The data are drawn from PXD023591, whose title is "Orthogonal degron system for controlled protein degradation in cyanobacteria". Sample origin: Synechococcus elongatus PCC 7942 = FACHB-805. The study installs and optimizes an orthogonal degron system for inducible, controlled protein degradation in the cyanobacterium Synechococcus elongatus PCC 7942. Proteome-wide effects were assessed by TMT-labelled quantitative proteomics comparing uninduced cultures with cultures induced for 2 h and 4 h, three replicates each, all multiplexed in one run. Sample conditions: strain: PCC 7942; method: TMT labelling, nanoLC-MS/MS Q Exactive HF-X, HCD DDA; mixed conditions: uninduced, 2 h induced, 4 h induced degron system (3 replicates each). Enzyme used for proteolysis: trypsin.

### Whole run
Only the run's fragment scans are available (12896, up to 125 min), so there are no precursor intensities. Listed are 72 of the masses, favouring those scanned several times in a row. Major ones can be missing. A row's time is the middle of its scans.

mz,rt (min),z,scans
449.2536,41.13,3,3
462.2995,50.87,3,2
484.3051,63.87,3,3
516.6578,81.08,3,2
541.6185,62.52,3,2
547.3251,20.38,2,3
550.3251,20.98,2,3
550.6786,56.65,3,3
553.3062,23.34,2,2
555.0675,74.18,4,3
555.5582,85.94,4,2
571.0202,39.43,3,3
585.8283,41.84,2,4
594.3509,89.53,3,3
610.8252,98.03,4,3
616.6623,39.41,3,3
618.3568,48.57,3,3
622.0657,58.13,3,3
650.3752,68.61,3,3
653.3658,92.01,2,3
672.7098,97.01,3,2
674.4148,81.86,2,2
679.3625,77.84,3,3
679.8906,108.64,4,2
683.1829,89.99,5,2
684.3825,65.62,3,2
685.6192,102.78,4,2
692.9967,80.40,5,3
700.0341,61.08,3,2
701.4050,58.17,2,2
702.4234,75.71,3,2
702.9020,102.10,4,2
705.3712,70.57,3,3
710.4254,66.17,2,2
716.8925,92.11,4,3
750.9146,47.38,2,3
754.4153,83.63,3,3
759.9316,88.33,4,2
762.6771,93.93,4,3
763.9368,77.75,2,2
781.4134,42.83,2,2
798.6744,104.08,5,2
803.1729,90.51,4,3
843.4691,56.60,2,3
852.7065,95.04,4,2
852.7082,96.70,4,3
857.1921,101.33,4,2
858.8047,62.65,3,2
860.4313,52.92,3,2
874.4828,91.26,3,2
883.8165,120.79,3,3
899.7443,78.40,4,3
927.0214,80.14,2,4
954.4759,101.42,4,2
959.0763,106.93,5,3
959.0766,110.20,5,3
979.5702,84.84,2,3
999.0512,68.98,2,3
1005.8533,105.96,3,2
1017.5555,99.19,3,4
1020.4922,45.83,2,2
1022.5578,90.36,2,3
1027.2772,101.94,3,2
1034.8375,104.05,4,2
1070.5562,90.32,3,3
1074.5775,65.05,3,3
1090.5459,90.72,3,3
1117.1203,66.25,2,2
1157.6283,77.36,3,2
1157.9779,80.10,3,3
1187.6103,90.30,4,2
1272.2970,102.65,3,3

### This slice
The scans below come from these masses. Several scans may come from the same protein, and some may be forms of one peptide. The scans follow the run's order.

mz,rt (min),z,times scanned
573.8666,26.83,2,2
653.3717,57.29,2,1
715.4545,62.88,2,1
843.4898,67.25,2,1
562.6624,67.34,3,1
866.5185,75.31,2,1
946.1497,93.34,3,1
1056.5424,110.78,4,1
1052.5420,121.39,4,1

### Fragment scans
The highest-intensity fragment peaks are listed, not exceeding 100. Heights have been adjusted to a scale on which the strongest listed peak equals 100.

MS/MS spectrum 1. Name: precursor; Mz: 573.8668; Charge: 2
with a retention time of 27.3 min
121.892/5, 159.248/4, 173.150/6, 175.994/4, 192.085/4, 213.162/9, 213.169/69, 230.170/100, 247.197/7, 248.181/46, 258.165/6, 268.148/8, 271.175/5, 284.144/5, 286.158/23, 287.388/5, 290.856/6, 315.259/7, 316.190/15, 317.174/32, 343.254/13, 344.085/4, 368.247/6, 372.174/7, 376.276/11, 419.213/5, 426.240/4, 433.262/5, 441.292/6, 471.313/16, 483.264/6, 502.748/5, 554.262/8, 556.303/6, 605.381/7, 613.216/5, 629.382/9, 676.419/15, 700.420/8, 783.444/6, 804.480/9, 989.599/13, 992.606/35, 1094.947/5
Labelled peaks: 376.276: y1 | 605.381: y4 | 676.419: y5 | 804.480: y6 | 343.254: b1 | 471.313: b2 | 629.382: b4 | 700.420: b5 | 315.259: a1 | 230.170: cleaved tag
Matches:
- [+229.1629]-LQASAAK[+229.1629] (confidence 99%)
From: Methyl-accepting chemotaxis sensory transducer (Synpcc7942_1015, Q31PH4)

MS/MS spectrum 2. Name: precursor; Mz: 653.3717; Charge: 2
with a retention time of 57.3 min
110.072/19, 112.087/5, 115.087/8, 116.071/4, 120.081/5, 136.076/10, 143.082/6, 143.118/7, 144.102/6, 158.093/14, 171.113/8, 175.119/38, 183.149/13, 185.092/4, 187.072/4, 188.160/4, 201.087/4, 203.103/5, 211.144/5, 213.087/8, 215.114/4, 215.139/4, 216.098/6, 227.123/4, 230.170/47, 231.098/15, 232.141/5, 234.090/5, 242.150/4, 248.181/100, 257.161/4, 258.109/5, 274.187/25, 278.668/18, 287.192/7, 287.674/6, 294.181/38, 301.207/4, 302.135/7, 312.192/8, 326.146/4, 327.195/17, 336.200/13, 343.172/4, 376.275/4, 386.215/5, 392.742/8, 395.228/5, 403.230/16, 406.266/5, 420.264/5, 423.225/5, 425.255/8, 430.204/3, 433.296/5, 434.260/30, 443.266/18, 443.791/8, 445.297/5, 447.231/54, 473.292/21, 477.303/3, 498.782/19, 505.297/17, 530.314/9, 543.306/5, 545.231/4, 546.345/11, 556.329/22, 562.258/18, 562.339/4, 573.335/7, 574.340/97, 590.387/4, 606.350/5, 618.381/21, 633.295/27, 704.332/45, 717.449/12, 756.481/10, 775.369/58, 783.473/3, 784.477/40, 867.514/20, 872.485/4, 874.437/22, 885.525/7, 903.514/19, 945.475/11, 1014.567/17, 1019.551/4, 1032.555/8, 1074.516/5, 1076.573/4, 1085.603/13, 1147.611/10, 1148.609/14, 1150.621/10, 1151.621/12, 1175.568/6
Labelled peaks: 175.119: y1 | 274.187: y2 | 403.230: y3 | 872.485: y8 | 1019.551: y9 | 287.192: b1 | 434.260: b2 | 505.297: b3 | 618.381: b4 | 717.449: b5 | 903.514: b7 | 1032.555: b8 | 158.093: y1-NH3 | 257.161: y2-NH3 | 406.266: a2 | 477.303: a3 | 590.387: a4 | 112.087: R-NH3 immonium | 120.081: F immonium | 230.170: cleaved tag
Matches:
- [+229.1629]-GFAIVADEVR (confidence 99%)
From: Methyl-accepting chemotaxis sensory transducer (Synpcc7942_1015, Q31PH4)

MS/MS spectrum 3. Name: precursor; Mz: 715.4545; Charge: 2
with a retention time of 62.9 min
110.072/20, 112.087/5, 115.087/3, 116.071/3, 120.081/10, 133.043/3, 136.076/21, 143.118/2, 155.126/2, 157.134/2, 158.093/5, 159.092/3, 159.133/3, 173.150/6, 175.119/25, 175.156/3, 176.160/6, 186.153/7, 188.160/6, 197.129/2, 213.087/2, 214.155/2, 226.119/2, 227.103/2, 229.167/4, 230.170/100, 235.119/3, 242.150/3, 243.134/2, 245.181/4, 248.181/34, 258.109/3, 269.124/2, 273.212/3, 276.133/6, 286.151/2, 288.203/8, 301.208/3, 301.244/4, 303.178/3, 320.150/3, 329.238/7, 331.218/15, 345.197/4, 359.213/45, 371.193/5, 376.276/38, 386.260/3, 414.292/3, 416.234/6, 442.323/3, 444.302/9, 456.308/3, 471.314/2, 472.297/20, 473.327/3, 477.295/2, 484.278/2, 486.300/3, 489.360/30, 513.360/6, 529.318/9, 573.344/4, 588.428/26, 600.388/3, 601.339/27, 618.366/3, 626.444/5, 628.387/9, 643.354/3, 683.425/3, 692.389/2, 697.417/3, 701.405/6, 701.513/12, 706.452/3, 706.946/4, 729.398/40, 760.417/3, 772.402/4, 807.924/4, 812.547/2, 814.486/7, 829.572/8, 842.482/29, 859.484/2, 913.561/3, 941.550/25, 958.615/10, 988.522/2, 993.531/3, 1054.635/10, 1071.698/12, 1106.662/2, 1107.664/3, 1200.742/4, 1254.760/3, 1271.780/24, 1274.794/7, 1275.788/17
Labelled peaks: 376.276: y1 | 489.360: y2 | 588.428: y3 | 701.513: y4 | 829.572: y5 | 958.615: y6 | 1071.698: y7 | 359.213: b1 | 472.297: b2 | 601.339: b3 | 729.398: b4 | 842.482: b5 | 941.550: b6 | 1054.635: b7 | 812.547: y5-NH3 | 331.218: a1 | 444.302: a2 | 573.344: a3 | 701.405: a4 | 814.486: a5 | 913.561: a6 | 706.452: prec-H2O^2+ | 706.946: prec-NH3^2+ | 214.155: internal QI-CO | 242.150: internal QI | 243.134: internal IE | 258.109: internal EQ | 371.193: internal IEQ | 484.278: internal IEQI | 230.170: cleaved tag
Matches:
- [+229.1629]-EIEQIVLK[+229.1629] (confidence 99%)
From: Methyl-accepting chemotaxis sensory transducer (Synpcc7942_1015, Q31PH4)
Apparently also in the isolation window: [+229.1629]-VIAIERDEEVC[+57.0215]ALIQR/3 at m/z 715.06, with 175.119: y1 | 303.178: y2 | 442.323: b2 | 513.360: b3 | 626.444: b4 | 760.417: y6 | 859.484: y7 | 988.522: y8

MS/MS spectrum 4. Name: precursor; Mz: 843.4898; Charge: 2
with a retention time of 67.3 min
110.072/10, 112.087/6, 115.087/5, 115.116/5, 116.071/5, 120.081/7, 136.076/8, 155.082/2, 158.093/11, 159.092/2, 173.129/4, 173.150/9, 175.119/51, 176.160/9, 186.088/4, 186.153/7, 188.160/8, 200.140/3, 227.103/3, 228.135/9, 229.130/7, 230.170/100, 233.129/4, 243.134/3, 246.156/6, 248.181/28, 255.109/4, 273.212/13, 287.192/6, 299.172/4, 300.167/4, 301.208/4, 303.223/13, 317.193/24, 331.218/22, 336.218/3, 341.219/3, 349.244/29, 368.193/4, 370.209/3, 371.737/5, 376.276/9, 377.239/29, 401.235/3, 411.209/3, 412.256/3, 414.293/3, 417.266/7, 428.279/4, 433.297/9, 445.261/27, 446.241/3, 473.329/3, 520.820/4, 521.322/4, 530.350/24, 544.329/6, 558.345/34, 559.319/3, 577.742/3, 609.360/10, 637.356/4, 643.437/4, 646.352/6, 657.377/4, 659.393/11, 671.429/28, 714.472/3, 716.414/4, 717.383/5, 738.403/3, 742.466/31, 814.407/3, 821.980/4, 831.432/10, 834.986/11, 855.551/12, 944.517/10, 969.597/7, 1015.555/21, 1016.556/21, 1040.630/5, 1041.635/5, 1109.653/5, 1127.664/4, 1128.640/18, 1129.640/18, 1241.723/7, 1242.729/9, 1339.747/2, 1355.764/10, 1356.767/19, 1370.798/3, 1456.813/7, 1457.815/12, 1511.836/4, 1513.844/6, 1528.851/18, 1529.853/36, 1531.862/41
Labelled peaks: 175.119: y1 | 246.156: y2 | 317.193: y3 | 446.241: y4 | 559.319: y5 | 646.352: y6 | 717.383: y7 | 831.432: y8 | 944.517: y9 | 1015.555: y10 | 1128.640: y11 | 1241.723: y12 | 1355.764: y13 | 331.218: b1 | 445.261: b2 | 558.345: b3 | 671.429: b4 | 742.466: b5 | 855.551: b6 | 969.597: b7 | 1040.630: b8 | 1127.664: b9 | 158.093: y1-NH3 | 229.130: y2-NH3 | 300.167: y3-NH3 | 814.407: y8-NH3 | 1109.653: b9-H2O | 303.223: a1 | 417.266: a2 | 530.350: a3 | 643.437: a4 | 714.472: a5 | 834.986: prec-NH3^2+ | 186.088: internal NA | 200.140: internal NL-CO | 228.135: internal NL | 243.134: internal IE | 299.172: internal ALN | 341.219: internal NLL | 370.209: internal ALNA | 412.256: internal NLLA | 112.087: R-NH3 immonium | 230.170: cleaved tag | 1016.556: y10 isotope | 1041.635: b8 isotope | 1129.640: y11 isotope | 1242.729: y12 isotope
Matches:
- [+229.1629]-TNLLALNASIEAAR (confidence 50%)
- [+229.1629]-TNLLAINASIEAAR (confidence 50%)
From: Methyl-accepting chemotaxis sensory transducer (Synpcc7942_1015, Q31PH4)

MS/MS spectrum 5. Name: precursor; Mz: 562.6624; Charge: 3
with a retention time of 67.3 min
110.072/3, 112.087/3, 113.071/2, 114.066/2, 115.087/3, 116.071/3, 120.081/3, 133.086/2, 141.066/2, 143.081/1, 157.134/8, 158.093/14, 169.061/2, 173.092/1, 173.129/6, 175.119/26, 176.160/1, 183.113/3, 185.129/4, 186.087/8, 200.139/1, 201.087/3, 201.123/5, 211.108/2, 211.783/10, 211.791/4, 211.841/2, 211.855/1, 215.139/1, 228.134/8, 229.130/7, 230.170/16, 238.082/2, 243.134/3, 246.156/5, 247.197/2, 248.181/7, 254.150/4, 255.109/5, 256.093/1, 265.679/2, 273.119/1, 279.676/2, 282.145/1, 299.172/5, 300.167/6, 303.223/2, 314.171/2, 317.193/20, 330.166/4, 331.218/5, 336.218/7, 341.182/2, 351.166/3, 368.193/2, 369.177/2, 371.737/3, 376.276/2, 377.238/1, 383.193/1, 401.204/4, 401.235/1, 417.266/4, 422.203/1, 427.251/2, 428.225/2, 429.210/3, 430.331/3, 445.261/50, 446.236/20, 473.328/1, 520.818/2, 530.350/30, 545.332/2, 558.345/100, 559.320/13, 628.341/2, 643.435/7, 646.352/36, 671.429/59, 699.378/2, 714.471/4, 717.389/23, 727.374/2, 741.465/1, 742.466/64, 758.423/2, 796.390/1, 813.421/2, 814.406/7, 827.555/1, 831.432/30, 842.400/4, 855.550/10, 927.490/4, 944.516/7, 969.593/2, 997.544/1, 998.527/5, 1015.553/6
Labelled peaks: 175.119: y1 | 246.156: y2 | 317.193: y3 | 446.236: y4 | 559.320: y5 | 646.352: y6 | 717.389: y7 | 831.432: y8 | 944.516: y9 | 1015.553: y10 | 331.218: b1 | 445.261: b2 | 558.345: b3 | 671.429: b4 | 742.466: b5 | 855.550: b6 | 969.593: b7 | 158.093: y1-NH3 | 229.130: y2-NH3 | 300.167: y3-NH3 | 428.225: y4-H2O | 429.210: y4-NH3 | 628.341: y6-H2O | 699.378: y7-H2O | 813.421: y8-H2O | 814.406: y8-NH3 | 927.490: y9-NH3 | 997.544: y10-H2O | 998.527: y10-NH3 | 427.251: b2-H2O | 303.223: a1 | 417.266: a2 | 530.350: a3 | 643.435: a4 | 714.471: a5 | 827.555: a6 | 115.087: internal AA-CO | 143.081: internal AA | 157.134: internal LA-CO | 173.092: internal EA-CO | 173.129: internal SI-CO | 183.113: internal SI-H2O | 185.129: internal LA | 186.087: internal NA | 200.139: internal NL-CO | 201.087: internal EA | 201.123: internal SI | 215.139: internal IE-CO | 228.134: internal NL | 243.134: internal IE | 255.109: internal NAS-H2O | 273.119: internal NAS | 299.172: internal ALN | 314.171: internal IEA | 330.166: internal SIE | 401.204: internal ASIE | 112.087: R-NH3 immonium | 230.170: cleaved tag
Matches:
- [+229.1629]-TNLLALNASIEAAR (confidence 50%)
- [+229.1629]-TNLLAINASIEAAR (confidence 50%)
From: Methyl-accepting chemotaxis sensory transducer (Synpcc7942_1015, Q31PH4)

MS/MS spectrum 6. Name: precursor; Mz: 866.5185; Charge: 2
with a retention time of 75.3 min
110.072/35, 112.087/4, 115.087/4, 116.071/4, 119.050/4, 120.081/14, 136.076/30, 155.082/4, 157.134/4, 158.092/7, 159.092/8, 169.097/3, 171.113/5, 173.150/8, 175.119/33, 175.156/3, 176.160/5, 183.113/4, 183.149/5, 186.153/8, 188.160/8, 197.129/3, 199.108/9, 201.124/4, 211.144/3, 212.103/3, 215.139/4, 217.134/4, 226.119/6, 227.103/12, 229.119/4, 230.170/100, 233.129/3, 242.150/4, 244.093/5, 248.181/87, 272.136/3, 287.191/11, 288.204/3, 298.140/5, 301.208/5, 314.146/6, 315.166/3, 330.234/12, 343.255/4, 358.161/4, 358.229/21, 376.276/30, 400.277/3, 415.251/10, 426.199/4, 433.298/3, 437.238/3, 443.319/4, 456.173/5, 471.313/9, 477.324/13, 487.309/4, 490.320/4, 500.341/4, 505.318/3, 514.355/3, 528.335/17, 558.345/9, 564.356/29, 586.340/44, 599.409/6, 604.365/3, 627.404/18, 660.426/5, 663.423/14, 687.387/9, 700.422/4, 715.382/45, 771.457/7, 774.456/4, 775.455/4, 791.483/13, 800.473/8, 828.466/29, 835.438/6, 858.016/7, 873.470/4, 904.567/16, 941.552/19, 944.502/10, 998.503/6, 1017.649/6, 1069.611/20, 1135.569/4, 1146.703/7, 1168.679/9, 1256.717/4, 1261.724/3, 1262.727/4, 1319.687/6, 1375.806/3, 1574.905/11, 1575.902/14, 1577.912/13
Labelled peaks: 376.276: y1 | 477.324: y2 | 564.356: y3 | 663.423: y4 | 791.483: y5 | 904.567: y6 | 1017.649: y7 | 1146.703: y8 | 1261.724: y9 | 287.191: b1 | 358.229: b2 | 471.313: b3 | 586.340: b4 | 715.382: b5 | 828.466: b6 | 941.552: b7 | 1069.611: b8 | 1168.679: b9 | 774.456: y5-NH3 | 330.234: a2 | 443.319: a3 | 558.345: a4 | 687.387: a5 | 800.473: a6 | 315.166: internal QVS | 358.161: internal LDE | 230.170: cleaved tag | 1262.727: y9 isotope
Matches:
- [+229.1629]-GALDEIIQVSTK[+229.1629] (confidence 99%)
From: Methyl-accepting chemotaxis sensory transducer (Synpcc7942_1015, Q31PH4)

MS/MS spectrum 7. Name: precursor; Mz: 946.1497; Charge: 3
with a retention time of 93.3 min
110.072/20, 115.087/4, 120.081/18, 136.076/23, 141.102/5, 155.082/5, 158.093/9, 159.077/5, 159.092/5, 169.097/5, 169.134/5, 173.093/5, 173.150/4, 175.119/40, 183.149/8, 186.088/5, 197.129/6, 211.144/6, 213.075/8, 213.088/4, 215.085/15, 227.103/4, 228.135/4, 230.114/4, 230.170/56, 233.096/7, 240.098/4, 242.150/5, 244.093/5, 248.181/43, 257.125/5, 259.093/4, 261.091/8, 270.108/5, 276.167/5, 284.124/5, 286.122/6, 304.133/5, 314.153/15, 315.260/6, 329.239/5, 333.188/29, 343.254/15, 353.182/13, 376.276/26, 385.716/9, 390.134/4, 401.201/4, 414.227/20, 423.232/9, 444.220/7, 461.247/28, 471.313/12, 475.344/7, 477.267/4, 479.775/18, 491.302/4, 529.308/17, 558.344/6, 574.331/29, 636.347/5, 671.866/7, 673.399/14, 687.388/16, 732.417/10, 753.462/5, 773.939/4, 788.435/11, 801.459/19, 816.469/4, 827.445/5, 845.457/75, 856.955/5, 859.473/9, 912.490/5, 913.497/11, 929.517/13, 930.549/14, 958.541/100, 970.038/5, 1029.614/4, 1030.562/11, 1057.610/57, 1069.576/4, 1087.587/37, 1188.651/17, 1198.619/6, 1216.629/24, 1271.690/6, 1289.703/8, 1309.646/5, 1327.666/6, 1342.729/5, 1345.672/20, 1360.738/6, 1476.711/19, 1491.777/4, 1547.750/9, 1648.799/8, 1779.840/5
Labelled peaks: 175.119: y1 | 276.167: y2 | 333.188: y3 | 461.247: y4 | 574.331: y5 | 673.399: y6 | 801.459: y7 | 929.517: y8 | 1030.562: y9 | 1087.587: y10 | 1216.629: y11 | 1345.672: y12 | 1476.711: y13 | 1547.750: y14 | 1648.799: y15 | 1779.840: y16 | 343.254: b1 | 471.313: b2 | 558.344: b3 | 687.388: b4 | 788.435: b5 | 845.457: b6 | 958.541: b7 | 1057.610: b8 | 1188.651: b9 | 1289.703: b10 | 1360.738: b11 | 1491.777: b12 | 158.093: y1-NH3 | 444.220: y4-NH3 | 912.490: y8-NH3 | 1069.576: y10-H2O | 1198.619: y11-H2O | 1327.666: y12-H2O | 827.445: b6-H2O | 1271.690: b10-H2O | 1342.729: b11-H2O | 315.260: a1 | 930.549: a7 | 1029.614: a8 | 155.082: internal TA-H2O | 159.077: internal TG | 173.093: internal TA | 186.088: internal QG | 215.085: internal MT-H2O | 228.135: internal QV | 230.114: internal TQ | 233.096: internal MT | 242.150: internal IQ | 257.125: internal QQ | 259.093: internal EE | 261.091: internal ME | 286.122: internal MTA-H2O | 304.133: internal MTA | 390.134: internal MEE | 401.201: internal ETGL | 230.170: cleaved tag
Matches:
- [+229.1629]-IQSETGLVMTAMEEGTQQVIQGTR (confidence 99%)
From: Methyl-accepting chemotaxis sensory transducer (Synpcc7942_1015, Q31PH4)

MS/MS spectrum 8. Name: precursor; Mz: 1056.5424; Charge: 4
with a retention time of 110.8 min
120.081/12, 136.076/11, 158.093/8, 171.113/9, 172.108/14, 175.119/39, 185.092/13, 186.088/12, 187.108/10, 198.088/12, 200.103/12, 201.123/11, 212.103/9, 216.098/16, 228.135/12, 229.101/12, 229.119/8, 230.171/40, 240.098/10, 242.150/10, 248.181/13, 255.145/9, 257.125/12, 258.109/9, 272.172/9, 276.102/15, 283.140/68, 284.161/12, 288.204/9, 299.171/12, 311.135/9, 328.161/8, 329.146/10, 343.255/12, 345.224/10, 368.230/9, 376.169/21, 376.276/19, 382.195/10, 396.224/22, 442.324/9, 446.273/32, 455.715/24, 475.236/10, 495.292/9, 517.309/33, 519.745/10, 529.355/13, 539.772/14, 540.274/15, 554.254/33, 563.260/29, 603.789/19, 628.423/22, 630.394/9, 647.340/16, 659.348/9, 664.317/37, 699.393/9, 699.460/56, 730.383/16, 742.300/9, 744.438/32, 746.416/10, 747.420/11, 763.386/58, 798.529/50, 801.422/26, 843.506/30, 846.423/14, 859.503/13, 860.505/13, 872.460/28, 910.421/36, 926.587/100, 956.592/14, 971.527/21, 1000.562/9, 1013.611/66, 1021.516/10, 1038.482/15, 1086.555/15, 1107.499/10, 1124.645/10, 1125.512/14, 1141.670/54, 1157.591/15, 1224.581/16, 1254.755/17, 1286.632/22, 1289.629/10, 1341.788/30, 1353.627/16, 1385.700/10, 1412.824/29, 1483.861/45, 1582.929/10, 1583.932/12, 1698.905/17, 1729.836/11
Labelled peaks: 175.119: y1 | 288.204: y2 | 446.273: y4 | 517.309: y5 | 630.394: y6 | 744.438: y7 | 843.506: y8 | 956.592: y9 | 1013.611: y10 | 1141.670: y11 | 1254.755: y12 | 1341.788: y13 | 1412.824: y14 | 1483.861: y15 | 1582.929: y16 | 664.317: b4 | 763.386: b5 | 910.421: b6 | 1038.482: b7 | 1125.512: b8 | 1224.581: b9 | 1353.627: b10 | 158.093: y1-NH3 | 1124.645: y11-NH3 | 699.393: b5-CH4SO | 846.423: b6-CH4SO | 1107.499: b8-H2O | 1289.629: b10-CH4SO | 242.150: internal VAA | 299.171: internal QVA | 311.135: internal QEA-H2O | 328.161: internal AQQ | 329.146: internal QEA | 230.171: cleaved tag | 1583.932: y16 isotope
Matches:
- [+229.1629]-SM[+15.9949]AEVM[+15.9949]QSVETTAQNTSQEAQQVAASLQGLVNIAGTLR (confidence 90%)
From: Methyl-accepting chemotaxis sensory transducer (Synpcc7942_1015, Q31PH4)

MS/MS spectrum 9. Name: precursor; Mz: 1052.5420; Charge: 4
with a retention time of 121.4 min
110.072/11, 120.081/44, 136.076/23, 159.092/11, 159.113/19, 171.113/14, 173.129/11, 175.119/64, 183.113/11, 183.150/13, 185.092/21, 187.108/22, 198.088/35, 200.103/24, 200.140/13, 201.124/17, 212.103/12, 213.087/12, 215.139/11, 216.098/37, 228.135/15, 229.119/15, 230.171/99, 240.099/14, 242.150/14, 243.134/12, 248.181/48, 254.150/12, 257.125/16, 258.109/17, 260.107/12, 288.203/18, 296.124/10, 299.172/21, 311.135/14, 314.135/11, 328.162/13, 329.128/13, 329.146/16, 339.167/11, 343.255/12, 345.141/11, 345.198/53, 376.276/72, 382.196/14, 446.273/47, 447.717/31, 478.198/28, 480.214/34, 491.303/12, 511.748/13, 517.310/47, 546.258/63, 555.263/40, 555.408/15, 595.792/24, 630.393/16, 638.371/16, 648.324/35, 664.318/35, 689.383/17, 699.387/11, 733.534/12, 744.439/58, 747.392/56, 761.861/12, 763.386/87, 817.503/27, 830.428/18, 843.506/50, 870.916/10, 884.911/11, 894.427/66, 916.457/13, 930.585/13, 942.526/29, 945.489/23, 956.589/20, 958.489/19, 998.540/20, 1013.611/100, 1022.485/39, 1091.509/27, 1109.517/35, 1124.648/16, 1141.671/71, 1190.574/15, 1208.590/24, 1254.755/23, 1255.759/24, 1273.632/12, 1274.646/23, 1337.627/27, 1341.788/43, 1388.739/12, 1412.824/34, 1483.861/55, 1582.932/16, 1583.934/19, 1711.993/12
Relative to scan 8, this peptide measures about 16.00 Da lighter. Shared peaks include that scan's y9, y10, y11, y12, y13, y14, y15 and y16. Shifted by that mass: that scan's b6 to 894.427, b7 to 1022.485, b8 to 1109.517, b9 to 1208.590, b10 to 1337.627.
Labelled peaks: 175.119: y1 | 288.203: y2 | 446.273: y4 | 517.310: y5 | 630.393: y6 | 744.439: y7 | 843.506: y8 | 956.589: y9 | 1013.611: y10 | 1141.671: y11 | 1254.755: y12 | 1341.788: y13 | 1412.824: y14 | 1483.861: y15 | 1582.932: y16 | 664.318: b4 | 763.386: b5 | 894.427: b6 | 1022.485: b7 | 1109.517: b8 | 1208.590: b9 | 1337.627: b10 | 1124.648: y11-NH3 | 699.387: b5-CH4SO | 830.428: b6-CH4SO | 958.489: b7-CH4SO | 1091.509: b8-H2O | 1190.574: b9-H2O | 1273.632: b10-CH4SO | 242.150: internal VAA | 299.172: internal QVA | 311.135: internal QEA-H2O | 328.162: internal AQQ | 329.146: internal QEA | 345.141: internal SQE | 230.171: cleaved tag | 1255.759: y12 isotope | 1583.934: y16 isotope
Matches:
- [+229.1629]-SM[+15.9949]AEVMQSVETTAQNTSQEAQQVAASLQGLVNIAGTLR (confidence 98%)
From: Methyl-accepting chemotaxis sensory transducer (Synpcc7942_1015, Q31PH4)

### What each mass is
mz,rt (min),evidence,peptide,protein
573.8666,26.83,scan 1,[+229.1629]-LQASAAK[+229.1629],Methyl-accepting chemotaxis sensory transducer (Q31PH4)
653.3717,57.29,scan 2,[+229.1629]-GFAIVADEVR,Methyl-accepting chemotaxis sensory transducer (Q31PH4)
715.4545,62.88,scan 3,[+229.1629]-EIEQIVLK[+229.1629],Methyl-accepting chemotaxis sensory transducer (Q31PH4)
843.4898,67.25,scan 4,[+229.1629]-TNLLALNASIEAAR (I or L uncertain),Methyl-accepting chemotaxis sensory transducer (Q31PH4)
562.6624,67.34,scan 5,[+229.1629]-TNLLALNASIEAAR (I or L uncertain),Methyl-accepting chemotaxis sensory transducer (Q31PH4)
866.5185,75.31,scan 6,[+229.1629]-GALDEIIQVSTK[+229.1629],Methyl-accepting chemotaxis sensory transducer (Q31PH4)
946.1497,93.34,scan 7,[+229.1629]-IQSETGLVMTAMEEGTQQVIQGTR,Methyl-accepting chemotaxis sensory transducer (Q31PH4)
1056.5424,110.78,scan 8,[+229.1629]-SM[+15.9949]AEVM[+15.9949]QSVETTAQNTSQEAQQVAASLQGLVNIAGTLR,Methyl-accepting chemotaxis sensory transducer (Q31PH4)
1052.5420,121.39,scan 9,[+229.1629]-SM[+15.9949]AEVMQSVETTAQNTSQEAQQVAASLQGLVNIAGTLR,Methyl-accepting chemotaxis sensory transducer (Q31PH4)

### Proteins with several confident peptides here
- Scans 1, 2, 3, 4, 5, 6, 7, 8 and 9: 7 peptides of Methyl-accepting chemotaxis sensory transducer (Synpcc7942_1015, Q31PH4). These scans cover residues 675-688, 695-704, 716-747, 754-765, 786-823 and 831-837 of its 839 residues.